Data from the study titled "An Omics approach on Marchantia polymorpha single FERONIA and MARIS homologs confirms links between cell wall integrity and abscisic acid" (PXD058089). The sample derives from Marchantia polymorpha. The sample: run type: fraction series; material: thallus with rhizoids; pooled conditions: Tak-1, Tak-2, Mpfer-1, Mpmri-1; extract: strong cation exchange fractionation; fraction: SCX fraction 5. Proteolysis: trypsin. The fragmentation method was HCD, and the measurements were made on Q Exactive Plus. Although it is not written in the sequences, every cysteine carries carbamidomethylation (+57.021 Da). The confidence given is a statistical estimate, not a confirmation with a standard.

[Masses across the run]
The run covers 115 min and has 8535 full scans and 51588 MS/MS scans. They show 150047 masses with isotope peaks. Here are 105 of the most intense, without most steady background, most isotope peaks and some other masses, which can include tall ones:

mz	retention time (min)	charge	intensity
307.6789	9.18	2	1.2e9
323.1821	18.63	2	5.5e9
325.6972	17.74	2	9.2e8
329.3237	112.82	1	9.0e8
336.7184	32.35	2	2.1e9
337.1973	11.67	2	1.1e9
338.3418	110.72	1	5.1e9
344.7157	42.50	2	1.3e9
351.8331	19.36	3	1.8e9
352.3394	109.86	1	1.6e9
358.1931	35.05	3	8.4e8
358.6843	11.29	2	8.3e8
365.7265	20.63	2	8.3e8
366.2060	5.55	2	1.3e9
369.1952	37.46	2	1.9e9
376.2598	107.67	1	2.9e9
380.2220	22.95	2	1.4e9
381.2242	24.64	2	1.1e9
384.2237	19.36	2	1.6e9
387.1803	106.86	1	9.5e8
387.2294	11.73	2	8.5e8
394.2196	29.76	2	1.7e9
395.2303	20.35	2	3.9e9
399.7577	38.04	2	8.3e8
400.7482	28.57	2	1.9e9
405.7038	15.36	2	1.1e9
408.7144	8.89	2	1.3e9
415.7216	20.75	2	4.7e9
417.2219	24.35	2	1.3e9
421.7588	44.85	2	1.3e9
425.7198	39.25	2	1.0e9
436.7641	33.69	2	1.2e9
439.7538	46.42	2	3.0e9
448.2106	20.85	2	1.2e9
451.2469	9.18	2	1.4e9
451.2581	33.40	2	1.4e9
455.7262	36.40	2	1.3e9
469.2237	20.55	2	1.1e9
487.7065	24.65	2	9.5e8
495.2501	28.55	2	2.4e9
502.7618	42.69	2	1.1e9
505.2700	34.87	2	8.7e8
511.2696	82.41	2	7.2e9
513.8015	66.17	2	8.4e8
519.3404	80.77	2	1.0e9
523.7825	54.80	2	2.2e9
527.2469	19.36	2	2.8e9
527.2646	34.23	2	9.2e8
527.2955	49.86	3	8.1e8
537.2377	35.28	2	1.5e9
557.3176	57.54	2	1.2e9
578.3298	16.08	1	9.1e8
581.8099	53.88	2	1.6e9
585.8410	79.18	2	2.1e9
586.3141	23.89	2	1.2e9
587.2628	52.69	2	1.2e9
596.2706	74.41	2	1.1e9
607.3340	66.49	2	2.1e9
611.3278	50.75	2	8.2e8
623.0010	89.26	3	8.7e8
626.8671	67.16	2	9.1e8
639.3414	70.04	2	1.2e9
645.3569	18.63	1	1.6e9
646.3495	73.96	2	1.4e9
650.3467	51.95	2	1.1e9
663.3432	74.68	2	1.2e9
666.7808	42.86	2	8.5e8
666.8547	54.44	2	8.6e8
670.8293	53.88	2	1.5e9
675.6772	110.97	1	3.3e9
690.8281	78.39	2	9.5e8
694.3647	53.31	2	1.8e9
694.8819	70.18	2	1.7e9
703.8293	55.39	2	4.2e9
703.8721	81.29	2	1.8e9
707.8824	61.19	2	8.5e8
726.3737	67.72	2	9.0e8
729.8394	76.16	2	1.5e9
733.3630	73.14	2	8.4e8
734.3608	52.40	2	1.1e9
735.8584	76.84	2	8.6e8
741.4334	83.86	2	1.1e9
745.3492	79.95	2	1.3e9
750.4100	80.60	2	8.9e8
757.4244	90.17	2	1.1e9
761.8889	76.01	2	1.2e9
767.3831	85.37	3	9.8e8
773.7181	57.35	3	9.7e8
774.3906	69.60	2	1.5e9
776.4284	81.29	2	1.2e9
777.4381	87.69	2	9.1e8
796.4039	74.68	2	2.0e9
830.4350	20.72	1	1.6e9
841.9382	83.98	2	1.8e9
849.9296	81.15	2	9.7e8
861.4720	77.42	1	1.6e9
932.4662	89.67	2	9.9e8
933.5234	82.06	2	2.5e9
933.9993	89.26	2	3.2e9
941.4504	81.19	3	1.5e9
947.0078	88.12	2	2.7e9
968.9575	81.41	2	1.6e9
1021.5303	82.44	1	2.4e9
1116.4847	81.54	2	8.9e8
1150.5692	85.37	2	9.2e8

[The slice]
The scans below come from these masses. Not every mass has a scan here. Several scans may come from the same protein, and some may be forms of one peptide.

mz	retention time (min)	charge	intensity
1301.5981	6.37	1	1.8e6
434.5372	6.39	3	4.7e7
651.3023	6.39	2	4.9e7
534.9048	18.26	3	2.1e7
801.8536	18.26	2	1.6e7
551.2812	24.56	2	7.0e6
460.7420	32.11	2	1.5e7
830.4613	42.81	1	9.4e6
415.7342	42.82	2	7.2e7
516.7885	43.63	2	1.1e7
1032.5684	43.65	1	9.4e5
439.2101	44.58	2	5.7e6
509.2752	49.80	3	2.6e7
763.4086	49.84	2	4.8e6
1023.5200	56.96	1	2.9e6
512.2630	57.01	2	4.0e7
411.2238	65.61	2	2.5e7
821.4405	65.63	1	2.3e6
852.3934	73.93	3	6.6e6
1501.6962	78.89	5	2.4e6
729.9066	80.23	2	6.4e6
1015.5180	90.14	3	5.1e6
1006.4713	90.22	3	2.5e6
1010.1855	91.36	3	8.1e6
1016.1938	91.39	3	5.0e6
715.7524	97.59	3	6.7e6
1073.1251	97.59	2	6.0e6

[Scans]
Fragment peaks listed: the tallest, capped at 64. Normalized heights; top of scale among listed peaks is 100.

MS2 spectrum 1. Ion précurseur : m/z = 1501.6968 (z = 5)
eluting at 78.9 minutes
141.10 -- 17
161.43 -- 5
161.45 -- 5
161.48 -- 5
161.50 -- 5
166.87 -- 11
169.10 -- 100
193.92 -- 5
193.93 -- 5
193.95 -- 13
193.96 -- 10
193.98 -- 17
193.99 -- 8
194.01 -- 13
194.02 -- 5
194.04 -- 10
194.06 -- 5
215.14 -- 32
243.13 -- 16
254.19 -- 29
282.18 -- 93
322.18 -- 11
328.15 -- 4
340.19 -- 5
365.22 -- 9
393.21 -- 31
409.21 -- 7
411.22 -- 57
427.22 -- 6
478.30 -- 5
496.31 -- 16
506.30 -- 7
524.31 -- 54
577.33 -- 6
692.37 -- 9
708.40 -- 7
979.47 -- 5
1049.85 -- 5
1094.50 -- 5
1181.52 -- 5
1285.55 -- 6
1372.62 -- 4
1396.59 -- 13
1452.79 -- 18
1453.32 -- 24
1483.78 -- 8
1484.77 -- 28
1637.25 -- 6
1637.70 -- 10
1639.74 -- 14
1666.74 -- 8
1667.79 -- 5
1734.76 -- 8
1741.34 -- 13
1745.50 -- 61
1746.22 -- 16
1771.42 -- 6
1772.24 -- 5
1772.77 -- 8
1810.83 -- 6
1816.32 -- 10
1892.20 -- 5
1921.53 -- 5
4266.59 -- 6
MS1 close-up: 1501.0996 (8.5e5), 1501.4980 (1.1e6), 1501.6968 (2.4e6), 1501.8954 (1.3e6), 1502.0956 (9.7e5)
Top hit: unassigned

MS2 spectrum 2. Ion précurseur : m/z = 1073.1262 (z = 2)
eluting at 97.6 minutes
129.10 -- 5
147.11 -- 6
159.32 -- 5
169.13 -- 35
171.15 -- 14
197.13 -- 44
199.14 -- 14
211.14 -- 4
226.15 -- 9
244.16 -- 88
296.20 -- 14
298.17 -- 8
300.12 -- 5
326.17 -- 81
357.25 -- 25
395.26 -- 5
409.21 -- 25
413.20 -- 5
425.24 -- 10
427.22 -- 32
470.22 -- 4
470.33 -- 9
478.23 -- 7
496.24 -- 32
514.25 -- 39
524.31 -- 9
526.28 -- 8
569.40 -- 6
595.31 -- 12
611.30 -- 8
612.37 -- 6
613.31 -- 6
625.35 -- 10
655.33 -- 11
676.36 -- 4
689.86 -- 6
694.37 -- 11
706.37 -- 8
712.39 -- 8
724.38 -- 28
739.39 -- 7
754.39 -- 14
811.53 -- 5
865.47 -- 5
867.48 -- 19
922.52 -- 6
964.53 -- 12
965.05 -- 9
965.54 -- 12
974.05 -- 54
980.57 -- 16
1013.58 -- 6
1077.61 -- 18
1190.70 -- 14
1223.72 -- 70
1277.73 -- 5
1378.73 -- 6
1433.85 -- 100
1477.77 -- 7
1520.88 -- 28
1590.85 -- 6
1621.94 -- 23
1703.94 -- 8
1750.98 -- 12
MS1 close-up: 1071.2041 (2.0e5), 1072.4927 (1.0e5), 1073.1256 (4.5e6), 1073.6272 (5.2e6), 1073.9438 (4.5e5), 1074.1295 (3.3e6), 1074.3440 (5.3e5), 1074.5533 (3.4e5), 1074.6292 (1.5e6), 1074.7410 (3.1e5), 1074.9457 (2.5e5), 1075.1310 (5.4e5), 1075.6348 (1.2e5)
Top hit: VVPVETSPIPLSDLEVIIPK (0.99)
Source protein: RNA-binding S4 domain-containing protein (Mp_7g17000, A0AAF6C0M4)
Assigned peaks: {"y13": 1433.85, "y2": 244.16, "PVE internal": 326.17, "y11": 1223.72, "y18 2+": 974.05, "VP internal": 197.13, "PVETS internal": 514.25, "VP-CO internal": 169.13, "PVET internal": 427.22, "y14": 1520.88, "y3": 357.25, "y15": 1621.94, "y16-NH3 2+": 867.48, "b2": 199.14, "a2": 171.15, "b3": 296.20, "y18-NH3 2+": 965.54, "y16": 1750.98, "PLSDLE internal": 655.33, "b7-H2O": 694.37, "VPVE internal": 425.24, "b6": 625.35, "y2-H2O": 226.15, "y4": 470.33, "y18-H2O 2+": 965.05, "b5": 524.31, "b7": 712.39, "PLSDL internal": 526.28, "SPI internal": 298.17, "PVETSP internal": 611.30, "b9": 922.52, "y9": 1013.58, "y1": 147.11, "y5": 569.40, "y1-H2O": 129.10, "y7": 811.53, "PLSD internal": 413.20, "b4": 395.26, "PI internal": 211.14}

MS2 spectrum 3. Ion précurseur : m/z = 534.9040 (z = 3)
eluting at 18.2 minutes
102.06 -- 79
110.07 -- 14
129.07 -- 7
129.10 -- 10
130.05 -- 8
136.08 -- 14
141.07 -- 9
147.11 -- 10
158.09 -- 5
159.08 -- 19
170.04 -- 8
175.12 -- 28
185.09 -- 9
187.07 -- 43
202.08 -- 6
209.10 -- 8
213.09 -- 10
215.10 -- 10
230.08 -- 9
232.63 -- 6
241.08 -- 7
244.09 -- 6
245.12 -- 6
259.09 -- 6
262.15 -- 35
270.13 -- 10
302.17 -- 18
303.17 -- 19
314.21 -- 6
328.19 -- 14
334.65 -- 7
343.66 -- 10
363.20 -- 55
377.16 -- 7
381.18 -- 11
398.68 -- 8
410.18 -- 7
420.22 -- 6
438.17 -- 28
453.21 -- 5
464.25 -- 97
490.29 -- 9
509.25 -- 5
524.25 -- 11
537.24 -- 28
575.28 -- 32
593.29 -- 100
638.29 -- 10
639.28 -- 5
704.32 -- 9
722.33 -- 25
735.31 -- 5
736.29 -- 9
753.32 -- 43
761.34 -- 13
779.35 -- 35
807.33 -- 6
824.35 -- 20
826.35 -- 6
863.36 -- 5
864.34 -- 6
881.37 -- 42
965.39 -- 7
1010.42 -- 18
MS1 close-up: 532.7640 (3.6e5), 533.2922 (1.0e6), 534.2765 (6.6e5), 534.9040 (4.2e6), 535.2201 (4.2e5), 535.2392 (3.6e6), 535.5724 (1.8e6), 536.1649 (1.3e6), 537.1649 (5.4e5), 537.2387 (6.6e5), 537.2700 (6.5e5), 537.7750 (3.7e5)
Top hit: NDAHVTDAGEETTSR (0.99)
Source protein: Rho termination factor-like N-terminal domain-containing protein (AXG93_960s1000, A0A176VIC5)
Assigned peaks: {"y5": 593.29, "y4": 464.25, "imm. E": 102.06, "y3": 363.20, "b7": 753.32, "DA internal": 187.07, "b9": 881.37, "y7": 779.35, "y2": 262.15, "y5-H2O": 575.28, "b4": 438.17, "b5": 537.24, "y1": 175.12, "y6": 722.33, "b8": 824.35, "DA-CO internal": 159.08, "b10": 1010.42, "imm. H": 110.07, "y7-H2O": 761.34, "y7-H2O 2+": 381.18, "b6": 638.29, "b7-NH3": 736.29, "b2": 230.08, "y6-H2O": 704.32, "AH internal": 209.10, "AG internal": 129.07, "EE-H2O internal": 241.08, "b7 2+": 377.16, "a4": 410.18, "y4 2+": 232.63, "b9-NH3": 864.34, "y2-NH3": 245.12, "a2": 202.08, "b8-NH3": 807.33, "EE internal": 259.09, "DAG internal": 244.09, "HVTD internal": 453.21, "a5": 509.25, "b9-H2O": 863.36, "b7-H2O": 735.31, "y1-NH3": 158.09}

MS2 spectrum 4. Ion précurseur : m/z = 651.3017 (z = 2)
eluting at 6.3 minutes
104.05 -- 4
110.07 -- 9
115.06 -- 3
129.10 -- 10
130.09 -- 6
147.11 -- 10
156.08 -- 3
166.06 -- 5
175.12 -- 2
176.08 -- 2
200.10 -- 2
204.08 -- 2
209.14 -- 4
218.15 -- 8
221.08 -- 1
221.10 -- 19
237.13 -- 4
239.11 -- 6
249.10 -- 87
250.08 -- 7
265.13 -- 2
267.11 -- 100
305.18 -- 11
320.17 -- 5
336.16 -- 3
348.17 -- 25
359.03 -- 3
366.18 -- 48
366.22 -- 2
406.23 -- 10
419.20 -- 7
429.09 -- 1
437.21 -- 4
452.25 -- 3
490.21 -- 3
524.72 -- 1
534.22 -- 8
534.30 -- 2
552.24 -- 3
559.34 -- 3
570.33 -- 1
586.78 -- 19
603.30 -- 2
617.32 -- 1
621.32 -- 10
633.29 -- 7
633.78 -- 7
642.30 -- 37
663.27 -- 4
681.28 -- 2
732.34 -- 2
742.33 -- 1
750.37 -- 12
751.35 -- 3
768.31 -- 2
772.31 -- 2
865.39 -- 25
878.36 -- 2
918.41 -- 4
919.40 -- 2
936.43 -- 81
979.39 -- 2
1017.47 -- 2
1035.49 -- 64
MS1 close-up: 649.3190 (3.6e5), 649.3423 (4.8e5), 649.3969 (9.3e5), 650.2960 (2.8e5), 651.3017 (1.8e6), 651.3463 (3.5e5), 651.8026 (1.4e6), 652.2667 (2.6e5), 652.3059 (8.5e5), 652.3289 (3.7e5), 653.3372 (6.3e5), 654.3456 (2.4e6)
Top hit: EHVADESQTSAK (0.99)
Source protein: Rho termination factor-like N-terminal domain-containing protein (AXG93_960s1000, A0A176VIC5)
Assigned peaks: {"b2": 267.11, "b2-H2O": 249.10, "y9": 936.43, "y10": 1035.49, "b3": 366.18, "p-H2O 2+": 642.30, "y8": 865.39, "b3-H2O": 348.17, "y11 2+": 586.78, "y7": 750.37, "y3": 305.18, "y4": 406.23, "y1": 147.11, "y6": 621.32, "y1-H2O": 129.10, "imm. H": 110.07, "y2": 218.15, "b5-H2O": 534.22, "b4-H2O": 419.20, "a2": 239.11, "y1-NH3": 130.09, "HV internal": 237.13, "HV-CO internal": 209.14, "b4": 437.21, "b6-H2O": 663.27, "b9-H2O 2+": 490.21, "b5": 552.24, "b6": 681.28, "b7": 768.31, "y9-NH3": 919.40, "b8-H2O": 878.36}

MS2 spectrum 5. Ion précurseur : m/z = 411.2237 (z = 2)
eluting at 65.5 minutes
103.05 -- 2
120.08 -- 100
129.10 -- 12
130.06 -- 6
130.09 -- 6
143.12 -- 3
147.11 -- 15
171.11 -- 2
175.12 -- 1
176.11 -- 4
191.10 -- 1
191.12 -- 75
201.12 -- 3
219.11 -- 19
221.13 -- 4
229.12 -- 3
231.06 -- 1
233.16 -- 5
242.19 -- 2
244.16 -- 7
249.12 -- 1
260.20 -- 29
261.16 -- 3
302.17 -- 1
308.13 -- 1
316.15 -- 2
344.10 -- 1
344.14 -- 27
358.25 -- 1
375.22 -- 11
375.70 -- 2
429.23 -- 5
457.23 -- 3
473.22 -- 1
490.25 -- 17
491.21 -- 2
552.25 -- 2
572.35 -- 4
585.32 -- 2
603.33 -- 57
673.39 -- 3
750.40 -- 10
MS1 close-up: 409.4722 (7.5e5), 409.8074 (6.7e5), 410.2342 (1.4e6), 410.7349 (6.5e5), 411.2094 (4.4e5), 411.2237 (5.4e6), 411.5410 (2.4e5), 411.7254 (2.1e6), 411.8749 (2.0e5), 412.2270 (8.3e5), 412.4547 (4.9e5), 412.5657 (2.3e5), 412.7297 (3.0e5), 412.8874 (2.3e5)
Top hit: AFLDDLK (0.99)
Source protein: Uncharacterized protein (AXG93_2931s1250, A0A176VX81)
Assigned peaks: {"imm. F": 120.08, "a2": 191.12, "y5": 603.33, "y2": 260.20, "LDD internal": 344.14, "b2": 219.11, "y4": 490.25, "y1": 147.11, "y1-H2O": 129.10, "y3": 375.22, "y6": 750.40, "y1-NH3": 130.09, "FL-CO internal": 233.16, "FL internal": 261.16, "LD-CO internal": 201.12, "LD internal": 229.12, "LDDL internal": 457.23, "y6 2+": 375.70, "y2-H2O": 242.19, "FLDD internal": 491.21, "y5-H2O": 585.32, "y4-NH3": 473.22, "y5 2+": 302.17, "DD internal": 231.06}

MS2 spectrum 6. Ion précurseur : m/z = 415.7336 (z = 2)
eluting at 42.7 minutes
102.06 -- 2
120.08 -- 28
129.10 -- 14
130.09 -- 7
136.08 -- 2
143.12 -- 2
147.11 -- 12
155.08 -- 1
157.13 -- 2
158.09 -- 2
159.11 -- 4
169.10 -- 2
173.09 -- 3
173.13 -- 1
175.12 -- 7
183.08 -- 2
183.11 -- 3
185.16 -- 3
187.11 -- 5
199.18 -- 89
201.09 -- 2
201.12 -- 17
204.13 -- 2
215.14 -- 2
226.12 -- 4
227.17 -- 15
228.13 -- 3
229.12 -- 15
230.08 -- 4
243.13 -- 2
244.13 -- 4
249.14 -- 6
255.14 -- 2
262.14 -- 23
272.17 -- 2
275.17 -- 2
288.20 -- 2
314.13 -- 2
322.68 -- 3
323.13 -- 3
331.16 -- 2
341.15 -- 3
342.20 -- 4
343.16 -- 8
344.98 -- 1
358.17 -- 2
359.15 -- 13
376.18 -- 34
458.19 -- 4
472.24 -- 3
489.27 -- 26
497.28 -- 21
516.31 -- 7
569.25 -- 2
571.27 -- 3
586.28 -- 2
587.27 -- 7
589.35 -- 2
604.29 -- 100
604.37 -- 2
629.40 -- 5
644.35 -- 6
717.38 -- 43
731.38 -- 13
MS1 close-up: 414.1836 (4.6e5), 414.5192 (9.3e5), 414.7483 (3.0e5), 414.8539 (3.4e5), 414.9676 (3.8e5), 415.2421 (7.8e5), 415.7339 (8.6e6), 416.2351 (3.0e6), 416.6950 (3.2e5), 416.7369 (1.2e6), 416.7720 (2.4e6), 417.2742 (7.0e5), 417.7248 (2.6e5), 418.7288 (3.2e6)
Top hit: LLDINDK (0.99)
Source protein: Uncharacterized protein (AXG93_2931s1250, A0A176VX81)
Assigned peaks: {"y5": 604.29, "a2": 199.18, "y6": 717.38, "y3": 376.18, "y4": 489.27, "y2": 262.14, "LD-CO internal": 201.12, "LD internal": 229.12, "b2": 227.17, "y1-H2O": 129.10, "y3-NH3": 359.15, "y1": 147.11, "DIN internal": 343.16, "y5-NH3": 587.27, "y1-NH3": 130.09, "DIND internal": 458.19, "b3": 342.20, "ND internal": 230.08, "y2-H2O": 244.13, "IN internal": 228.13, "y4-NH3": 472.24, "y3-H2O": 358.17, "y5-H2O": 586.28}

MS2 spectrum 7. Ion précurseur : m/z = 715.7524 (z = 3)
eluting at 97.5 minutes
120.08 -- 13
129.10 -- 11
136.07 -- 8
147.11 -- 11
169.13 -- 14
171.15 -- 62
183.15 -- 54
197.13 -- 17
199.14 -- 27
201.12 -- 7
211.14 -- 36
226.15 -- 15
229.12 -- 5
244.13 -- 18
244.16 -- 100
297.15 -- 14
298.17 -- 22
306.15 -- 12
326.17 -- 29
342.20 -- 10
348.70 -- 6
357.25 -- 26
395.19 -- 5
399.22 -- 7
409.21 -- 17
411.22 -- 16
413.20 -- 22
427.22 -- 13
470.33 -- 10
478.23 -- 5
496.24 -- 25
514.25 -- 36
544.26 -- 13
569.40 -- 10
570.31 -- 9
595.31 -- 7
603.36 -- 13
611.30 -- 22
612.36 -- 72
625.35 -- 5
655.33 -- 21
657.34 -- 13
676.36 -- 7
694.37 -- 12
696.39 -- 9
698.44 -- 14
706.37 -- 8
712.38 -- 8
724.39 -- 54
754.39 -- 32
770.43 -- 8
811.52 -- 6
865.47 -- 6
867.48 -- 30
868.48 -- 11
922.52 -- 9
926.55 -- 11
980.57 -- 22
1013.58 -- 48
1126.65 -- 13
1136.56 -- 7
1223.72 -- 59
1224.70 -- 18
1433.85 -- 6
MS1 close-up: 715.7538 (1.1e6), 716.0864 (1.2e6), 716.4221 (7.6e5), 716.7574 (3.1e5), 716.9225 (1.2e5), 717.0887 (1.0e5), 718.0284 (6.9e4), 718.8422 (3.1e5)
The same neutral mass as scan 2, at another charge and at about the same time. The peaks in common include scan 2's y2, y3, y4, y5, y7, y9, y11 and y13.
Top hit: VVPVETSPIPLSDLEVIIPK (0.99)
Source protein: RNA-binding S4 domain-containing protein (Mp_7g17000, A0AAF6C0M4)
Assigned peaks: {"y2": 244.16, "y11 2+": 612.36, "a2": 171.15, "y11": 1223.72, "PI-CO internal": 183.15, "y9": 1013.58, "PI internal": 211.14, "PVETS internal": 514.25, "y16-NH3 2+": 867.48, "PVE internal": 326.17, "b2": 199.14, "y3": 357.25, "PVETSP internal": 611.30, "SPI internal": 298.17, "PLSD internal": 413.20, "PLSDLE internal": 655.33, "VP internal": 197.13, "y2-H2O": 226.15, "VP-CO internal": 169.13, "y6": 698.44, "y11-H2O 2+": 603.36, "y10": 1126.65, "PVET internal": 427.22, "b7-H2O": 694.37, "y1-H2O": 129.10, "y8": 926.55, "y1": 147.11, "y5": 569.40, "y4": 470.33, "LEV internal": 342.20, "b9": 922.52, "b7": 712.38, "LS internal": 201.12, "TSPI internal": 399.22, "y7": 811.52, "y13": 1433.85, "b6": 625.35, "VE internal": 229.12}

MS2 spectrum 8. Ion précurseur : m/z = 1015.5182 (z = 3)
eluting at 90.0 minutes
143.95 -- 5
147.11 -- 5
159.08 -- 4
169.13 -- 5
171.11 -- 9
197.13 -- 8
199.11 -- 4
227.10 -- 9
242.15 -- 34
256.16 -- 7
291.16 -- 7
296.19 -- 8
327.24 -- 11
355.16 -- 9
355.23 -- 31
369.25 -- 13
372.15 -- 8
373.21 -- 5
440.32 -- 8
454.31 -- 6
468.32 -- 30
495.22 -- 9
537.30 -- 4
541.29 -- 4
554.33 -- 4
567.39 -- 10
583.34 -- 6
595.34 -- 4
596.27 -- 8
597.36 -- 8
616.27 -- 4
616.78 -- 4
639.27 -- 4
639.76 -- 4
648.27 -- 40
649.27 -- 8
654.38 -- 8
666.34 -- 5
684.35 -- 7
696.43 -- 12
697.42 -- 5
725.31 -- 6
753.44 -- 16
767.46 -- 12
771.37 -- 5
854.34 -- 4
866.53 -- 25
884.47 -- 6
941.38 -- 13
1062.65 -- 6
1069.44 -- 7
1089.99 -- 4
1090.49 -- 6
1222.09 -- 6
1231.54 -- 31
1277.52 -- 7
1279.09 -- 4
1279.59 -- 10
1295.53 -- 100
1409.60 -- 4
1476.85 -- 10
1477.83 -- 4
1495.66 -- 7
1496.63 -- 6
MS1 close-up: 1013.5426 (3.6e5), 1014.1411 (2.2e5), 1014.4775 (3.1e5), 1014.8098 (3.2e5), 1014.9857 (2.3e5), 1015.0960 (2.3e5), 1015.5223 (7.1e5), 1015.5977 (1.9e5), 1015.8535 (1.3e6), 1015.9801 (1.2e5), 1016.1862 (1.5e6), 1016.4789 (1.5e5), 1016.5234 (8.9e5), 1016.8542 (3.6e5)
Top hit: VAALIVEGLPVVTGTESLPEQSEETGM[Oxidation]GSK (0.99)
Source protein: Rho termination factor-like N-terminal domain-containing protein (AXG93_960s1000, A0A176VIC5)
Assigned peaks: {"y12": 1295.53, "y12 2+": 648.27, "b3": 242.15, "y12-CH4SO": 1231.54, "b4": 355.23, "b5": 468.32, "b9": 866.53, "b8": 753.44, "y9": 941.38, "AALI internal": 369.25, "b7": 696.43, "a4": 327.24, "b6": 567.39, "PE internal": 227.10, "y5": 495.22, "b2": 171.11, "y6": 596.27, "PV internal": 197.13, "PVV internal": 296.19, "a5": 440.32, "y10": 1069.44, "y3": 291.16, "AAL internal": 256.16, "y12-H2O": 1277.52, "y14": 1495.66, "y21 2+ isotope": 1090.49, "b11": 1062.65, "y7": 725.31, "y1": 147.11, "PV-CO internal": 169.13, "y12-CH4SO 2+ isotope": 616.78, "y12-CH4SO 2+": 616.27, "TG internal": 159.08, "y12-NH3 2+": 639.76, "y8": 854.34, "PE-CO internal": 199.11, "y21 2+": 1089.99, "y12-H2O 2+": 639.27}

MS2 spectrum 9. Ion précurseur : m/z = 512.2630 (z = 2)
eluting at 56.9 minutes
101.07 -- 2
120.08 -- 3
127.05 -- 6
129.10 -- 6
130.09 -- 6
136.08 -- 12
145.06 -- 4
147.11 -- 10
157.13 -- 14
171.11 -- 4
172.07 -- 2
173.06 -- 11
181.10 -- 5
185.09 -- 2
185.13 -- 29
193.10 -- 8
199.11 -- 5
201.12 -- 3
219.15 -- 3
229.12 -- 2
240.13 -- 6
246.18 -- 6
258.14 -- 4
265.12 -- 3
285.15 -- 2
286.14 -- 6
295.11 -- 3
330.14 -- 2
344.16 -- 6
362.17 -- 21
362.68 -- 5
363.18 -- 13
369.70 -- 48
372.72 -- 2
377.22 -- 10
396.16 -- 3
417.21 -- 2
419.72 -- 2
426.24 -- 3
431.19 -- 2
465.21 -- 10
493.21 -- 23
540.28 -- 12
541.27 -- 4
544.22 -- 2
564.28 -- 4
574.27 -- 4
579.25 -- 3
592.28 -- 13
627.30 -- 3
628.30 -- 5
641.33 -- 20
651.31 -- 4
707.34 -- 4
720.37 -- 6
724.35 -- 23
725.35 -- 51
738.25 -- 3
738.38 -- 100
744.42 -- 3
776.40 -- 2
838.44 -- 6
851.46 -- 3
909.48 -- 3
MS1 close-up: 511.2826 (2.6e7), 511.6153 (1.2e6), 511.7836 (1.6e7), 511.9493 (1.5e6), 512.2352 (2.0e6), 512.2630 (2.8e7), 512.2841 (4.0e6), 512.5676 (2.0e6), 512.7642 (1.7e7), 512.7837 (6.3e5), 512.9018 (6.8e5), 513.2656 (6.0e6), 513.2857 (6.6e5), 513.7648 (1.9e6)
Top hit: GDIPTYMVK (0.99)
Source protein: Uncharacterized protein (AXG93_2931s1250, A0A176VX81)
Assigned peaks: {"y6": 738.38, "y6 2+": 369.70, "PTYM internal": 493.21, "PTY internal": 362.17, "y5": 641.33, "PTYMV internal": 592.28, "y4": 540.28, "imm. Y": 136.08, "b2": 173.06, "y1": 147.11, "y3": 377.22, "y1-H2O": 129.10, "y6-H2O": 720.37, "y1-NH3": 130.09, "PTY-H2O internal": 344.16, "b3": 286.14, "y2": 246.18, "PT internal": 199.11, "PT-H2O internal": 181.10, "a2": 145.06, "a3": 258.14, "PT-CO internal": 171.11, "TYM internal": 396.16, "DI-CO internal": 201.12, "TY internal": 265.12, "YM internal": 295.11, "y7 2+": 426.24, "y7": 851.46, "DI internal": 229.12}

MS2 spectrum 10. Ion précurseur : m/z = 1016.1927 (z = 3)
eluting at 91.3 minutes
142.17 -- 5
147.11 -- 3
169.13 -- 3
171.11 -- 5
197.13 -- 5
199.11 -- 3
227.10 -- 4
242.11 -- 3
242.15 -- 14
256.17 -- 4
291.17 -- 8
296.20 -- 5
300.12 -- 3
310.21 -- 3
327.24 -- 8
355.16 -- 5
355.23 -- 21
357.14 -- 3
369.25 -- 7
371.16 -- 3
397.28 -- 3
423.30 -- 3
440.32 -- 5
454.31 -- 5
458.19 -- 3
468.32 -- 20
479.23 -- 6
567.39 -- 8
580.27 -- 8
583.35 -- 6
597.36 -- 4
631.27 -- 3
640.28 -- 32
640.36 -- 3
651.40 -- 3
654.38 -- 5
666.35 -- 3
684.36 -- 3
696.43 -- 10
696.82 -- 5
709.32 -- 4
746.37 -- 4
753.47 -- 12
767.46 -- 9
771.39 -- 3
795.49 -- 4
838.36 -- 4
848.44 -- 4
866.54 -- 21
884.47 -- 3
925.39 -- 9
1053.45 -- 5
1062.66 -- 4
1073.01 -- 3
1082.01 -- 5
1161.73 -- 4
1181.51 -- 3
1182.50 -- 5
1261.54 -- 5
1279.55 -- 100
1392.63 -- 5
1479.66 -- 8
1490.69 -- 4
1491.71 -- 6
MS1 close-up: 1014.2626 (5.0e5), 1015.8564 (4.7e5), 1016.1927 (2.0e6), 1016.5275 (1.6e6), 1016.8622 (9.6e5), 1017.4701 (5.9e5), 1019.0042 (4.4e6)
Top hit: VAALIVEGLP[Oxidation]VVTGTESLPEQSEETGMGSK with an M+2 precursor (0.90)
Source protein: Rho termination factor-like N-terminal domain-containing protein (AXG93_960s1000, A0A176VIC5)
Assigned peaks: {"y12": 1279.55, "y12 2+": 640.28, "b9": 866.54, "b4": 355.23, "b5": 468.32, "b3": 242.15, "b7": 696.43, "y9": 925.39, "y3": 291.17, "y14": 1479.66, "b6": 567.39, "a4": 327.24, "y6": 580.27, "AALI internal": 369.25, "y5": 479.23, "y13": 1392.63, "y11": 1182.50, "a5": 440.32, "y10": 1053.45, "y7 2+": 355.16, "b2": 171.11, "y12-H2O": 1261.54, "y13 2+": 696.82, "PE internal": 227.10, "AAL internal": 256.17, "y8": 838.36, "y7": 709.32, "ALIV internal": 397.28, "y12-H2O 2+": 631.27, "PE-CO internal": 199.11, "y1": 147.11}

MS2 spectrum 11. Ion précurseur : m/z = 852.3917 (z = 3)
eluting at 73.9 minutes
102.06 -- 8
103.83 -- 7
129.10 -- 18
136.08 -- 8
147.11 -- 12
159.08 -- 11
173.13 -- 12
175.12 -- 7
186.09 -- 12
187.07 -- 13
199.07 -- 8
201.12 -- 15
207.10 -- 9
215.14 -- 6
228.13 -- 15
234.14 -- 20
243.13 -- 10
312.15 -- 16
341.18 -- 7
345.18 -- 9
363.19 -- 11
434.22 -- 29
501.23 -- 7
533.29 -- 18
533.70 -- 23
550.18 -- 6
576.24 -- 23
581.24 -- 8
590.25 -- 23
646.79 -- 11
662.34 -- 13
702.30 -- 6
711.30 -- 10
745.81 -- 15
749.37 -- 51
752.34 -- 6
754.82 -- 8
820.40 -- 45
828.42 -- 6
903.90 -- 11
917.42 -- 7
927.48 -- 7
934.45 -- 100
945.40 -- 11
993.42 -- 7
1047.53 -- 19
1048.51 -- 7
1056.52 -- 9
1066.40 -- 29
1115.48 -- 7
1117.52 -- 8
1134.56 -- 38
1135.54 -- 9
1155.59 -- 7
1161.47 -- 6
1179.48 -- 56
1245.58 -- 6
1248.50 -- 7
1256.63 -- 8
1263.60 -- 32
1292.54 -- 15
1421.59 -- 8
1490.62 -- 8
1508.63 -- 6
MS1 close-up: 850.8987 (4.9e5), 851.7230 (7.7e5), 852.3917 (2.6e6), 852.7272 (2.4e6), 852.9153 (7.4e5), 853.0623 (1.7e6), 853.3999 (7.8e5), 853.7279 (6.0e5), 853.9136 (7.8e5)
Top hit: GETDM[Oxidation]GSKEDIIESINASEVAESK (0.99)
Source protein: a variant or close relative of Rho termination factor-like N-terminal domain-containing protein (AXG93_960s1000, A0A176VIC5)
Assigned peaks: {"y9": 934.45, "b11": 1179.48, "y7": 749.37, "y8": 820.40, "y11": 1134.56, "y12": 1263.60, "b10": 1066.40, "y4": 434.22, "b11 2+": 590.25, "b10 2+": 533.70, "y2": 234.14, "y10": 1047.53, "y1-H2O": 129.10, "y5": 533.29, "SI internal": 201.12, "b14-H2O 2+": 745.81, "IN internal": 228.13, "y6": 662.34, "b2": 187.07, "SI-CO internal": 173.13, "y1": 147.11, "NA internal": 186.09, "b17 2+": 903.90, "b12 2+": 646.79, "a2": 159.08, "y3": 363.19, "IE internal": 243.13, "b13 2+": 711.30, "y3-H2O": 345.18, "b14-H2O": 1490.62, "imm. E": 102.06, "y11-NH3": 1117.52, "b11-H2O 2+": 581.24, "b14 2+": 754.82, "y9-NH3": 917.42, "b11-CH4SO": 1115.48, "IE-CO internal": 215.14, "y12-H2O": 1245.58, "b11-H2O": 1161.47, "b13-H2O 2+": 702.30, "b5": 550.18, "b14": 1508.63}

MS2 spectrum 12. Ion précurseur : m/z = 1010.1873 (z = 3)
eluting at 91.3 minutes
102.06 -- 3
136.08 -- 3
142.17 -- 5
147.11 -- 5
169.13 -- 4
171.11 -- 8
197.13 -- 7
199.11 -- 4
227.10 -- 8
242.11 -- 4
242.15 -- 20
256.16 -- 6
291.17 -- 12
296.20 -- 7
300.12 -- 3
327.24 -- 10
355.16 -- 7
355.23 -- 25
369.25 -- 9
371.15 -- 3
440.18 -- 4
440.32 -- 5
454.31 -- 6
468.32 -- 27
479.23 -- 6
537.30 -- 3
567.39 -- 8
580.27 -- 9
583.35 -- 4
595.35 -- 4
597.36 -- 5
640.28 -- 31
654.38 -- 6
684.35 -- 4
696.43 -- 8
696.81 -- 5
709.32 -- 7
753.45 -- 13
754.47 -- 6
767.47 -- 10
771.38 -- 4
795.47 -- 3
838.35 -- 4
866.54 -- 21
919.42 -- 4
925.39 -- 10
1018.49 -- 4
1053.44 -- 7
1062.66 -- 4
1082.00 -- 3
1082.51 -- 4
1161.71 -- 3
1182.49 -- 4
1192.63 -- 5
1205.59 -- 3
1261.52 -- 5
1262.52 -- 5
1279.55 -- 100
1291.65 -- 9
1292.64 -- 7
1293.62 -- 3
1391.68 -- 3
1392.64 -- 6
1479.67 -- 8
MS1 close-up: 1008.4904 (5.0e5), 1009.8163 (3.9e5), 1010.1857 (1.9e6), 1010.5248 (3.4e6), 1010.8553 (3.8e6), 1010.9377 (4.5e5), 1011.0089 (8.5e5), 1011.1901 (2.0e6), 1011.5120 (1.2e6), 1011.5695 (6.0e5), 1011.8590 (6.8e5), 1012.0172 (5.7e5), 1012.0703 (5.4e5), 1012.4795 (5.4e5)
Against scan 8, the neutral mass is about 15.99 Da lighter. Recurring here: that scan's b5, b6, b7, b8, b9, b11, y1 and y3. Shifted by that mass: that scan's y5 to 479.23, y6 to 580.27, y7 to 709.32, y8 to 838.35, y9 to 925.39.
Top hit: VAALIVEGLPVVTGTESLPEQSEETGMGSK (0.99)
Source protein: Rho termination factor-like N-terminal domain-containing protein (AXG93_960s1000, A0A176VIC5)
Assigned peaks: {"y12": 1279.55, "y12 2+": 640.28, "b5": 468.32, "b4": 355.23, "b9": 866.54, "b3": 242.15, "b8": 753.45, "y3": 291.17, "y9": 925.39, "a4": 327.24, "y6": 580.27, "AALI internal": 369.25, "b7": 696.43, "PE internal": 227.10, "b6": 567.39, "b2": 171.11, "y14": 1479.67, "y7 2+": 355.16, "y7": 709.32, "PVV internal": 296.20, "PV internal": 197.13, "y10": 1053.44, "y13": 1392.64, "AAL internal": 256.16, "y5": 479.23, "y12-NH3": 1262.52, "y12-H2O": 1261.52, "y1": 147.11, "y13 2+": 696.81, "a5": 440.32, "y8": 838.35, "b11": 1062.66, "PE-CO internal": 199.11, "y11": 1182.49, "PV-CO internal": 169.13, "b12": 1161.71, "y21 2+": 1082.00, "imm. E": 102.06}

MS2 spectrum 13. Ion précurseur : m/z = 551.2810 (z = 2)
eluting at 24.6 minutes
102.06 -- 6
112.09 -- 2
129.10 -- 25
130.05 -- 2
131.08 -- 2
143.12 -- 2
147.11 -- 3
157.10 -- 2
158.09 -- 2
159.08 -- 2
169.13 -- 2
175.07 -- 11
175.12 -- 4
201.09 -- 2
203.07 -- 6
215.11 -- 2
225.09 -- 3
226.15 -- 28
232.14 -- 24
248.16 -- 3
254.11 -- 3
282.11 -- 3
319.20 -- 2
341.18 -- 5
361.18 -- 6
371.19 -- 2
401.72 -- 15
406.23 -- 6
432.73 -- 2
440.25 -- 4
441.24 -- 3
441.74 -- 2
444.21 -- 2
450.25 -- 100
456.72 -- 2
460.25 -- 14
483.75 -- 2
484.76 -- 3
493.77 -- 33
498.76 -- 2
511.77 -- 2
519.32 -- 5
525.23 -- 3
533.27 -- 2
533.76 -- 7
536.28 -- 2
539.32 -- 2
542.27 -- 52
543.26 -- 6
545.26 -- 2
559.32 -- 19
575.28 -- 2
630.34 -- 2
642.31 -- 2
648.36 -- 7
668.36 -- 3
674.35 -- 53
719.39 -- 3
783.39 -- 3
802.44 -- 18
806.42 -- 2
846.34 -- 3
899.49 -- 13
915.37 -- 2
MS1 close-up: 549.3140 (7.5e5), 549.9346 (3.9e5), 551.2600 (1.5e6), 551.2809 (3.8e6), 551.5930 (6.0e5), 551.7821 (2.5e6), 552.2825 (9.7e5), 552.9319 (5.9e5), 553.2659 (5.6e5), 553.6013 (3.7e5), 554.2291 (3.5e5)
Top hit: DSPKDVVEGR (0.99)
Source protein: Rho termination factor-like N-terminal domain-containing protein (AXG93_960s1000, A0A176VIC5)
Assigned peaks: {"y8 2+": 450.25, "y6": 674.35, "p-H2O 2+": 542.27, "y9 2+": 493.77, "PK internal": 226.15, "y2": 232.14, "y5": 559.32, "y7": 802.44, "y7 2+": 401.72, "y4": 460.25, "y8": 899.49, "a2": 175.07, "y3": 361.18, "imm. E": 102.06, "b2": 203.07, "PKD internal": 341.18, "y1": 175.12, "PKDV internal": 440.25, "PKDVVE internal": 668.36, "b3-H2O": 282.11, "y8-H2O 2+": 441.24, "b5-H2O": 525.23, "y9-H2O 2+": 484.76, "y8-NH3 2+": 441.74, "b6": 642.31, "y1-NH3": 158.09, "b7 2+": 371.19, "y2-NH3": 215.11, "imm. R-NH3": 112.09, "PKDVV internal": 539.32}
Likely also present: KAEDTEGDSAELSATK, 3+, precursor 551.26. Ions: y1 147.11, y2 248.16, y3 319.20, y4 406.23, b4 444.21, y5 519.32, b5 545.26, y6 648.36, y7 719.39, b8 846.34

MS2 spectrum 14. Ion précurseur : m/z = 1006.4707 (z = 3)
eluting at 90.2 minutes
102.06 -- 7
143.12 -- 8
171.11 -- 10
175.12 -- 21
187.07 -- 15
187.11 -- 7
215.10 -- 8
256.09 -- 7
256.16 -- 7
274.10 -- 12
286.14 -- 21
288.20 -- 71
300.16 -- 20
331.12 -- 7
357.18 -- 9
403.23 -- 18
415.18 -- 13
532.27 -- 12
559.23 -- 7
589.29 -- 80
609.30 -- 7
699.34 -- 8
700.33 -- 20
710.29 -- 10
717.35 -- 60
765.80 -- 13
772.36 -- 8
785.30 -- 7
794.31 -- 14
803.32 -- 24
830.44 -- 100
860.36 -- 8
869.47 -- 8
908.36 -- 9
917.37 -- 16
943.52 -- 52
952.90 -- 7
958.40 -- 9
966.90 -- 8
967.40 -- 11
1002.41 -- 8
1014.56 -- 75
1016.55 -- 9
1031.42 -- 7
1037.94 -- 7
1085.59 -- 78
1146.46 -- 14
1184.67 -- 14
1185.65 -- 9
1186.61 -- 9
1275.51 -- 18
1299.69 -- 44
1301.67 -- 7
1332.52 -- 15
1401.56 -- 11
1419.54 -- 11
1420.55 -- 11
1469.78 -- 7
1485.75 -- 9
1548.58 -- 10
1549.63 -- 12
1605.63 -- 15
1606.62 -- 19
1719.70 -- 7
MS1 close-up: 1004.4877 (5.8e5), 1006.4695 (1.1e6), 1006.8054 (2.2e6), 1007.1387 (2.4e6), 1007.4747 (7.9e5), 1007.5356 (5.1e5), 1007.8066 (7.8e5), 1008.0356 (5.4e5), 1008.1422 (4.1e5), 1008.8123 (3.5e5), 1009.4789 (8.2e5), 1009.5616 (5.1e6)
Top hit: DAIATHYGDSDEGSEGIDVAAILQGEDLR (0.99)
Source protein: Thioredoxin domain-containing protein (AXG93_4448s1140, A0A176VCP7)
Assigned peaks: {"y7": 830.44, "y5": 589.29, "y10": 1085.59, "y9": 1014.56, "y2": 288.20, "y6": 717.35, "y8": 943.52, "y12": 1299.69, "b16 2+": 803.32, "y1": 175.12, "GID internal": 286.14, "y6-NH3": 700.33, "b3": 300.16, "b16 isotope": 1606.62, "y3": 403.23, "b12": 1275.51, "b18 2+": 917.37, "b13": 1332.52, "b2": 187.07, "b16": 1605.63, "b16-H2O 2+": 794.31, "b11": 1146.46, "y11": 1184.67, "b15-H2O 2+": 765.80, "EGID internal": 415.18, "EGS internal": 274.10, "y4": 532.27, "b14-H2O": 1401.56, "b19 2+ isotope": 967.40, "GI internal": 171.11, "b14 2+": 710.29, "b18-H2O 2+": 908.36, "DVAA internal": 357.18, "DV internal": 215.10, "GI-CO internal": 143.12, "y6-H2O": 699.34, "b7": 772.36, "b19 2+": 966.90, "imm. E": 102.06, "EGS-H2O internal": 256.09, "AIA internal": 256.16, "DV-CO internal": 187.11, "b6": 609.30, "b21 2+": 1037.94, "GSEG internal": 331.12}

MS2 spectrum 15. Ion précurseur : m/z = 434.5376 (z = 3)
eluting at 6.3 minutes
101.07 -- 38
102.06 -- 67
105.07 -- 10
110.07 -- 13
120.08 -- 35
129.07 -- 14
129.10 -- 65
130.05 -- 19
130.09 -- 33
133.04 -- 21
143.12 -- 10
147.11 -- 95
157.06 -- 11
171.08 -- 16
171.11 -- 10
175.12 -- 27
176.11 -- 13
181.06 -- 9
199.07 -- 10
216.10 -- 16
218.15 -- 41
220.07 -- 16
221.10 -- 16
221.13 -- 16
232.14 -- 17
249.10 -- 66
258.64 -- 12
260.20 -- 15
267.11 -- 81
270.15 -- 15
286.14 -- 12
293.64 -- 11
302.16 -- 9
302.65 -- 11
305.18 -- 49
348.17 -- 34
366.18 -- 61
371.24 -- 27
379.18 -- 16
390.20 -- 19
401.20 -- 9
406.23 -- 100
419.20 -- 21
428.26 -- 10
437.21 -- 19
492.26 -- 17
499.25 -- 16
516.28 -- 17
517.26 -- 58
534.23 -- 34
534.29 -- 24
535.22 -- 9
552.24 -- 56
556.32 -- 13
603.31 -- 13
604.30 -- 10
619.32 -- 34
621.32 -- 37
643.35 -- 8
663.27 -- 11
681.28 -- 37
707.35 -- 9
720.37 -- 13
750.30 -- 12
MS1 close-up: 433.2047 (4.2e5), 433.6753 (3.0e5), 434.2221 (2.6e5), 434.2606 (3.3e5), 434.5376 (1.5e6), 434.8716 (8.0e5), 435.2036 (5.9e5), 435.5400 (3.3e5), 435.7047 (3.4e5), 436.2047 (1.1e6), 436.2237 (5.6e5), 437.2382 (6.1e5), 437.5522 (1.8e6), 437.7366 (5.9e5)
The same neutral mass as scan 4, at another charge and at about the same time. Recurring here: scan 4's b4, b5, b6, y1, y2, y3, y4 and y6.
Top hit: EHVADESQTSAK (0.99)
Source protein: Rho termination factor-like N-terminal domain-containing protein (AXG93_960s1000, A0A176VIC5)
Assigned peaks: {"y4": 406.23, "y1": 147.11, "b2": 267.11, "a1": 102.06, "b2-H2O": 249.10, "y1-H2O": 129.10, "b3": 366.18, "y5-NH3": 517.26, "b5": 552.24, "y3": 305.18, "y2": 218.15, "imm. Q": 101.07, "y6": 621.32, "b6": 681.28, "b3-H2O": 348.17, "b5-H2O": 534.23, "y1-NH3": 130.09, "y5": 534.29, "b4-H2O": 419.20, "b4": 437.21, "y5-H2O": 516.28, "SQ internal": 216.10, "y6-H2O": 603.31, "imm. H": 110.07, "b7-H2O": 750.30, "y5-H2O 2+": 258.64, "b6-H2O": 663.27, "y6-NH3 2+": 302.65, "VA-CO internal": 143.12, "y6-NH3": 604.30, "VA internal": 171.11, "y6-H2O 2+": 302.16}

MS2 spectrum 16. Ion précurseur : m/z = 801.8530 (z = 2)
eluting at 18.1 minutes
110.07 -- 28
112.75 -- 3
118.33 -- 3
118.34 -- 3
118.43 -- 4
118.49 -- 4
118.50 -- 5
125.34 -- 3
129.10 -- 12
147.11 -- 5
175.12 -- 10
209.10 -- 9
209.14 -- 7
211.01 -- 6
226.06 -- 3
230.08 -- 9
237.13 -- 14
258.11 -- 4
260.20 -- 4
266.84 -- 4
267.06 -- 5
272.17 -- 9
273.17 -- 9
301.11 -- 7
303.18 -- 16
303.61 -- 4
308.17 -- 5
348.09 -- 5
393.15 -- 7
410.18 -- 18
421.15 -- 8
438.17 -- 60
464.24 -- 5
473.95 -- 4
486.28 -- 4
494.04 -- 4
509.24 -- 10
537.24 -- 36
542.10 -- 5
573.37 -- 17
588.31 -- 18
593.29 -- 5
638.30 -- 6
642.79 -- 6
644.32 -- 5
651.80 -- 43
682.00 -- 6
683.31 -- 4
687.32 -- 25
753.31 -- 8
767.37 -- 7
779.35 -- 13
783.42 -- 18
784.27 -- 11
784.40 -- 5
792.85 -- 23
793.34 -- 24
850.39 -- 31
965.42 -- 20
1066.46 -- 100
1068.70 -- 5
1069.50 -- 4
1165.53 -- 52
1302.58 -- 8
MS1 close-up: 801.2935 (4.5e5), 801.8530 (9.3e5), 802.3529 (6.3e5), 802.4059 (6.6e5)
Same neutral mass as scan 3, in a different charge state and at about the same time. Shared peaks include that scan's b2, b4, b5, b7, y1, y4, y5 and y7.
Top hit: NDAHVTDAGEETTSR (0.99)
Source protein: Rho termination factor-like N-terminal domain-containing protein (AXG93_960s1000, A0A176VIC5)
Assigned peaks: {"y10": 1066.46, "b4": 438.17, "y11": 1165.53, "y12 2+": 651.80, "b5": 537.24, "y8": 850.39, "imm. H": 110.07, "y13 2+": 687.32, "p-NH3 2+": 793.34, "p-H2O 2+": 792.85, "y9": 965.42, "a4": 410.18, "HV internal": 237.13, "y7": 779.35, "y1": 175.12, "a5": 509.24, "b2": 230.08, "AH internal": 209.10, "y12": 1302.58, "b7": 753.31, "b4-NH3": 421.15, "HV-CO internal": 209.14, "b3": 301.11, "y12-H2O 2+": 642.79, "y5": 593.29, "AHV internal": 308.17, "y4": 464.24, "AGE internal": 258.11}

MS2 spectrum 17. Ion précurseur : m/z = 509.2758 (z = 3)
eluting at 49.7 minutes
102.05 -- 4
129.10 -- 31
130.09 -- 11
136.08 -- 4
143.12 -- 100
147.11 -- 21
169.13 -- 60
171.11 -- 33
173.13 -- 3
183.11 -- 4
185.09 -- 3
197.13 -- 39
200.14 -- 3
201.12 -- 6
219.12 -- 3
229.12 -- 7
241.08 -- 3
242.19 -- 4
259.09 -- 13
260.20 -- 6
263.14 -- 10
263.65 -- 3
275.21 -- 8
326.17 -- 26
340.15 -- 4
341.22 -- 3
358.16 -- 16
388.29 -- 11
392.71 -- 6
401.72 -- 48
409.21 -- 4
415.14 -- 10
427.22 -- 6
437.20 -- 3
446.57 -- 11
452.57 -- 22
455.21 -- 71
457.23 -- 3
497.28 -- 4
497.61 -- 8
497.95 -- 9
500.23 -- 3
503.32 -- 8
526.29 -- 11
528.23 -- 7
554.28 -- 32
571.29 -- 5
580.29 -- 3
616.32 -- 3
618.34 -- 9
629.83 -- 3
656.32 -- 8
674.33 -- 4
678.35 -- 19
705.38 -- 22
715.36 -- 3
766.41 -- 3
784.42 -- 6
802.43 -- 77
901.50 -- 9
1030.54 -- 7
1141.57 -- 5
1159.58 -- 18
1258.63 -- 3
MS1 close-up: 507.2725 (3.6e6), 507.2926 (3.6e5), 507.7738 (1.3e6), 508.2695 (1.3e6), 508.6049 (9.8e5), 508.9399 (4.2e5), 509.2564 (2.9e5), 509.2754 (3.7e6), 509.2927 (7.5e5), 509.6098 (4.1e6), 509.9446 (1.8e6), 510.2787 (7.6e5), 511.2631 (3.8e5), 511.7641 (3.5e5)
Top hit: AVPVEEVPSDDLKK (0.99)
Source protein: Rho termination factor-like N-terminal domain-containing protein (AXG93_960s1000, A0A176VIC5)
Assigned peaks: {"a2": 143.12, "y7": 802.43, "PVEE internal": 455.21, "VP-CO internal": 169.13, "y7 2+": 401.72, "VP internal": 197.13, "b2": 171.11, "PVEEV internal": 554.28, "y1-H2O": 129.10, "PVE internal": 326.17, "y6": 705.38, "y12 3+": 452.57, "y1": 147.11, "y12 2+": 678.35, "y10": 1159.58, "VEE internal": 358.16, "EE internal": 259.09, "y1-NH3": 130.09, "y3": 388.29, "PSDD internal": 415.14, "y5": 618.34, "y8": 901.50, "PSDDLK internal": 656.32, "y4": 503.32, "y2": 275.21, "PSDDL internal": 528.23, "y9": 1030.54, "VE internal": 229.12, "y7-H2O 2+": 392.71, "y7-H2O": 784.42, "VE-CO internal": 201.12, "y10-H2O": 1141.57, "y10-H2O 2+": 571.29, "imm. E": 102.05, "LK internal": 242.19, "VEE-H2O internal": 340.15, "VEEV internal": 457.23, "EE-H2O internal": 241.08, "y10 2+": 580.29, "PS internal": 185.09, "y11 2+": 629.83}

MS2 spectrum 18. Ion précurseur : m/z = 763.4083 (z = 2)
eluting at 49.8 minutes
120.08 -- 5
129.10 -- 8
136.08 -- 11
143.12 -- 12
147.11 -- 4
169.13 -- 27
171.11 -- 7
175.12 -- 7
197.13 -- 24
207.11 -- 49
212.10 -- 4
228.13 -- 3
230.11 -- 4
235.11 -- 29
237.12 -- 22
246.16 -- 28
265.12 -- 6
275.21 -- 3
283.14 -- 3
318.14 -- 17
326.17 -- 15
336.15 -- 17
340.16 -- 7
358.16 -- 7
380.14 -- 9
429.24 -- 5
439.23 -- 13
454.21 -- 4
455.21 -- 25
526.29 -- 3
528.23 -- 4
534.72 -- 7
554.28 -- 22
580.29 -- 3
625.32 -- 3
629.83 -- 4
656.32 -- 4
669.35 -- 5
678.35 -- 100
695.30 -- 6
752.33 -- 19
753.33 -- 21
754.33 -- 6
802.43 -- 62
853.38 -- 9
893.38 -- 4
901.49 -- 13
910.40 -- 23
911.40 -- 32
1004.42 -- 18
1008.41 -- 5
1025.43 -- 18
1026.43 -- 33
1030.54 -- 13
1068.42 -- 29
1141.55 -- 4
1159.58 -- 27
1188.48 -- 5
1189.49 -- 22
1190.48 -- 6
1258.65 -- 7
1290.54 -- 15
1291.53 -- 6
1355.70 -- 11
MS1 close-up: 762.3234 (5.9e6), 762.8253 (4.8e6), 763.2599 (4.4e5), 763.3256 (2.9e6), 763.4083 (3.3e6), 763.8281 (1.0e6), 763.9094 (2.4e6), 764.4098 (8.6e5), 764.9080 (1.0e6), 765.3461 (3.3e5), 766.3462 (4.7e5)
Same neutral mass as scan 17, at another charge and at about the same time. Recurring here: that scan's y2, y7, y8, y9, y10, y10 2+, y11 2+ and y12 2+.
Top hit: AVPVEEVPSDDLKK (0.99)
Source protein: Rho termination factor-like N-terminal domain-containing protein (AXG93_960s1000, A0A176VIC5)
Assigned peaks: {"y12 2+": 678.35, "y7": 802.43, "y10": 1159.58, "PVEE internal": 455.21, "PVEEV internal": 554.28, "PVE internal": 326.17, "y8": 901.49, "y9": 1030.54, "a2": 143.12, "y12": 1355.70, "y1-H2O": 129.10, "b2": 171.11, "y11": 1258.65, "y12-H2O 2+": 669.35, "PSDDLK internal": 656.32, "PSDDL internal": 528.23, "y1": 147.11, "y11 2+": 629.83, "y10 2+": 580.29, "b6": 625.32, "y2": 275.21}
Likely also present: SFTYDGTGGYNDAR, 2+, precursor 762.33. Ions: y1 175.12, b2 235.11, y2 246.16, b3 336.15, y6 695.30, y7 752.33, y8 853.38, y9 910.40, y10 1025.43

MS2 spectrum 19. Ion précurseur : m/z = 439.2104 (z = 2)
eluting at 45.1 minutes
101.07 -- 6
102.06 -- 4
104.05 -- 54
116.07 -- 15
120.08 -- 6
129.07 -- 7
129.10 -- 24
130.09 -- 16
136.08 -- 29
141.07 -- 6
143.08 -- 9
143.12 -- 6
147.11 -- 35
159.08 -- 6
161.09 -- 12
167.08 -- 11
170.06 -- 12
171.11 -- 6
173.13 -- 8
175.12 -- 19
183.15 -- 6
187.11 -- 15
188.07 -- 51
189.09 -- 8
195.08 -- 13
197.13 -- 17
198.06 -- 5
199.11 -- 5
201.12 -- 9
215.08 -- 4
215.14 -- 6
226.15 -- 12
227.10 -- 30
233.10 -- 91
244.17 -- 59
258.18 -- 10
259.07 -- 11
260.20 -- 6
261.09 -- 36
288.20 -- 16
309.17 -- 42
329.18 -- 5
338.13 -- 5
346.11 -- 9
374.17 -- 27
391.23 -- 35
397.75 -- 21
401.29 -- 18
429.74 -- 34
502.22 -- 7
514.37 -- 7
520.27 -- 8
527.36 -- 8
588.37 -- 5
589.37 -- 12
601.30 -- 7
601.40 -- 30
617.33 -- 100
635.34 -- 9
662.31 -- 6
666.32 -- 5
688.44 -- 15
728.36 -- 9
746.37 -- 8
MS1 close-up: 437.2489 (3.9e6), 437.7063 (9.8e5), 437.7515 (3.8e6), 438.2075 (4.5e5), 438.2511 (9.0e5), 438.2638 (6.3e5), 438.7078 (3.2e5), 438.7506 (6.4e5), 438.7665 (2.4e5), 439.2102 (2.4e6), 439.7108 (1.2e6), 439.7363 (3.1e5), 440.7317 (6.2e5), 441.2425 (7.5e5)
Top hit: MEPEFPK (0.99)
Source protein: Rho termination factor-like N-terminal domain-containing protein (AXG93_960s1000, A0A176VIC5)
Assigned peaks: {"y5": 617.33, "a2": 233.10, "y2": 244.17, "imm. M": 104.05, "y5 2+": 309.17, "b2": 261.09, "y1": 147.11, "y3": 391.23, "EP internal": 227.10, "PEF internal": 374.17, "y1-H2O": 129.10, "y1-NH3": 130.09, "y2-H2O": 226.15, "y6-H2O": 728.36, "y6": 746.37, "imm. F": 120.08, "EP-CO internal": 199.11, "imm. E": 102.06}

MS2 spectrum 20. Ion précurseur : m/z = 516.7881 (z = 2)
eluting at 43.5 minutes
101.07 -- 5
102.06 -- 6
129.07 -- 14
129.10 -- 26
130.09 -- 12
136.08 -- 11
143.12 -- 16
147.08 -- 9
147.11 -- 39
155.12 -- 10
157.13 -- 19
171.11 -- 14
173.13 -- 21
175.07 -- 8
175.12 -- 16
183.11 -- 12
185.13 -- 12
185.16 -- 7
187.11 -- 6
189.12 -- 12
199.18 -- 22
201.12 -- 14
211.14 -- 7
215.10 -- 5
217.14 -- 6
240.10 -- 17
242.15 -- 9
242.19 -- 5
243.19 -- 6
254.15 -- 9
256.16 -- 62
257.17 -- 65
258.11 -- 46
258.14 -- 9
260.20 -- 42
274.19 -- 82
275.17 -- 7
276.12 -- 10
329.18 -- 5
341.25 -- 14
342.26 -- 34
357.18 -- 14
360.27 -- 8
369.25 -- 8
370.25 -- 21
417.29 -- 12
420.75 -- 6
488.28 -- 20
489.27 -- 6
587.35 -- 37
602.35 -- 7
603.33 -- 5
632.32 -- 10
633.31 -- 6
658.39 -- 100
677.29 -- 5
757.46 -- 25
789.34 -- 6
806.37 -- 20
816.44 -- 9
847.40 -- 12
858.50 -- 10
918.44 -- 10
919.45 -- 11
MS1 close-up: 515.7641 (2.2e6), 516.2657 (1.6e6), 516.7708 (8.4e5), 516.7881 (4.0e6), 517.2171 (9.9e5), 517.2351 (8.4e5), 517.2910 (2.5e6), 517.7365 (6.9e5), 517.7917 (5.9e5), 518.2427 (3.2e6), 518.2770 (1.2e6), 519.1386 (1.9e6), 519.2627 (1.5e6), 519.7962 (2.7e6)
Top hit: SSTVAVVDVR (0.99)
Source protein: arsenate reductase (glutathione/glutaredoxin) (AXG93_2960s1430, A0A176W7K0)
Assigned peaks: {"y6": 658.39, "y2": 274.19, "b3-H2O": 258.11, "y5": 587.35, "y7": 757.46, "y4": 488.28, "y1": 175.12, "b4-H2O": 357.18, "y8": 858.50, "b3": 276.12, "a2": 147.08, "VAVV internal": 369.25, "b2": 175.07, "y8-H2O 2+": 420.75}

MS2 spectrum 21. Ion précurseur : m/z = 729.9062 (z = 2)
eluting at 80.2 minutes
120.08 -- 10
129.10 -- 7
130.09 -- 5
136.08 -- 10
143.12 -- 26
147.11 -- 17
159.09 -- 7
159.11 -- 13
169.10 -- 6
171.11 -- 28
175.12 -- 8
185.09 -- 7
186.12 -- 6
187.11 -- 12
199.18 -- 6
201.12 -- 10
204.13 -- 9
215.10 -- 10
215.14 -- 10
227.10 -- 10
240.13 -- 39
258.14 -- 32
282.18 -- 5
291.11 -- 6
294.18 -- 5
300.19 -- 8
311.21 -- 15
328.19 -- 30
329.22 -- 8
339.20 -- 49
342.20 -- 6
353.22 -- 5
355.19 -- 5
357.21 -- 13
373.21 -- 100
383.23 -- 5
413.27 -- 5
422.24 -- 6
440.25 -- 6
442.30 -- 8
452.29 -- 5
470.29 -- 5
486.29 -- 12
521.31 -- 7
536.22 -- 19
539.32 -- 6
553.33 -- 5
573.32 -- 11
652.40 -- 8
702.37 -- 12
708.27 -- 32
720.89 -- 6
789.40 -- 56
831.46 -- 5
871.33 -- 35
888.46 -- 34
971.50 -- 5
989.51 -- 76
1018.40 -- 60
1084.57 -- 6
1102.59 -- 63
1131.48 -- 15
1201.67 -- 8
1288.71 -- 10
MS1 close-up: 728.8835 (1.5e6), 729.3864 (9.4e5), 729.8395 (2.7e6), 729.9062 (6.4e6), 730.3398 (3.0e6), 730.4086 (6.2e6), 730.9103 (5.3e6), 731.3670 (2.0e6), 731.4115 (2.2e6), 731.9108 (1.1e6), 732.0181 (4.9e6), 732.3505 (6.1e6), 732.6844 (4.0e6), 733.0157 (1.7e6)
Top hit: GLSVLTVSESLPEK (0.99)
Source protein: Rho termination factor-like N-terminal domain-containing protein (AXG93_960s1000, A0A176VIC5)
Assigned peaks: {"y3": 373.21, "y9": 989.51, "y10": 1102.59, "y7": 789.40, "b4-H2O": 339.20, "b3-H2O": 240.13, "y8": 888.46, "b3": 258.14, "b2": 171.11, "a2": 143.12, "y1": 147.11, "b4": 357.21, "SV-CO internal": 159.11, "SV internal": 187.11, "y6": 702.37, "y4": 486.29, "y5": 573.32, "LT internal": 215.14, "PE internal": 227.10, "LS internal": 201.12, "a5": 442.30, "b7-H2O": 652.40, "a4": 329.22, "LSV internal": 300.19, "y11": 1201.67, "y1-H2O": 129.10, "p-H2O 2+": 720.89, "SV-H2O internal": 169.10, "y1-NH3": 130.09, "LSVL internal": 413.27, "b5-H2O": 452.29, "b5": 470.29, "LSV-H2O internal": 282.18, "b6-H2O": 553.33, "y3-H2O": 355.19, "y9-H2O": 971.50}

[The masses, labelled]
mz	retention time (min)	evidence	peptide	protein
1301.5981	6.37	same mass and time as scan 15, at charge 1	EHVADESQTSAK	Rho termination factor-like N-terminal domain-containing protein (A0A176VIC5)
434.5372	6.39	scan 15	EHVADESQTSAK	Rho termination factor-like N-terminal domain-containing protein (A0A176VIC5)
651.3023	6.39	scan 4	EHVADESQTSAK	Rho termination factor-like N-terminal domain-containing protein (A0A176VIC5)
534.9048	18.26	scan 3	NDAHVTDAGEETTSR	Rho termination factor-like N-terminal domain-containing protein (A0A176VIC5)
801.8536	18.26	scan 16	NDAHVTDAGEETTSR	Rho termination factor-like N-terminal domain-containing protein (A0A176VIC5)
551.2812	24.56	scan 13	DSPKDVVEGR	Rho termination factor-like N-terminal domain-containing protein (A0A176VIC5)
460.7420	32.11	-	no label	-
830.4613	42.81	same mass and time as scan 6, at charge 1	LLDINDK	Uncharacterized protein (A0A176VX81)
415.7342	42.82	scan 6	LLDINDK	Uncharacterized protein (A0A176VX81)
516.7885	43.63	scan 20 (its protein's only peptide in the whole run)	SSTVAVVDVR	arsenate reductase (glutathione/glutaredoxin) (A0A176W7K0) (rests on one peptide)
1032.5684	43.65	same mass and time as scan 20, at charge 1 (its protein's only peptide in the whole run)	SSTVAVVDVR	arsenate reductase (glutathione/glutaredoxin) (A0A176W7K0) (rests on one peptide)
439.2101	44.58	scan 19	MEPEFPK	Rho termination factor-like N-terminal domain-containing protein (A0A176VIC5)
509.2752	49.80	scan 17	AVPVEEVPSDDLKK	Rho termination factor-like N-terminal domain-containing protein (A0A176VIC5)
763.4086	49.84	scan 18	AVPVEEVPSDDLKK	Rho termination factor-like N-terminal domain-containing protein (A0A176VIC5)
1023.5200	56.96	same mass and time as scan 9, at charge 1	GDIPTYMVK	Uncharacterized protein (A0A176VX81)
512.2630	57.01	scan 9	GDIPTYMVK	Uncharacterized protein (A0A176VX81)
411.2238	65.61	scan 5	AFLDDLK	Uncharacterized protein (A0A176VX81)
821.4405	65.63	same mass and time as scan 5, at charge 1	AFLDDLK	Uncharacterized protein (A0A176VX81)
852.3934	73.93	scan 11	GETDM[Oxidation]GSKEDIIESINASEVAESK	a variant or close relative of Rho termination factor-like N-terminal domain-containing protein (A0A176VIC5)
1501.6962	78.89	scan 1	no label	-
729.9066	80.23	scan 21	GLSVLTVSESLPEK	Rho termination factor-like N-terminal domain-containing protein (A0A176VIC5)
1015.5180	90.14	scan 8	VAALIVEGLPVVTGTESLPEQSEETGM[Oxidation]GSK	Rho termination factor-like N-terminal domain-containing protein (A0A176VIC5)
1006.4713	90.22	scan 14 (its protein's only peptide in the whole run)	DAIATHYGDSDEGSEGIDVAAILQGEDLR	Thioredoxin domain-containing protein (A0A176VCP7) (rests on one peptide)
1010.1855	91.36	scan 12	VAALIVEGLPVVTGTESLPEQSEETGMGSK	Rho termination factor-like N-terminal domain-containing protein (A0A176VIC5)
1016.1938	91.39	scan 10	VAALIVEGLP[Oxidation]VVTGTESLPEQSEETGMGSK with an M+2 precursor	Rho termination factor-like N-terminal domain-containing protein (A0A176VIC5)
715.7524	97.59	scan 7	VVPVETSPIPLSDLEVIIPK	RNA-binding S4 domain-containing protein (A0AAF6C0M4)
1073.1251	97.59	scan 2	VVPVETSPIPLSDLEVIIPK	RNA-binding S4 domain-containing protein (A0AAF6C0M4)

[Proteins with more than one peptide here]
- Scans 3, 4, 8, 10, 11, 12, 13, 15, 16, 17, 18, 19 and 21: 8 peptides of Rho termination factor-like N-terminal domain-containing protein (AXG93_960s1000, A0A176VIC5) or of its close relatives.
- Scans 5, 6 and 9: 3 peptides of Uncharacterized protein (AXG93_2931s1250, A0A176VX81). These scans cover residues 266-272 and 340-355 of its 395 residues.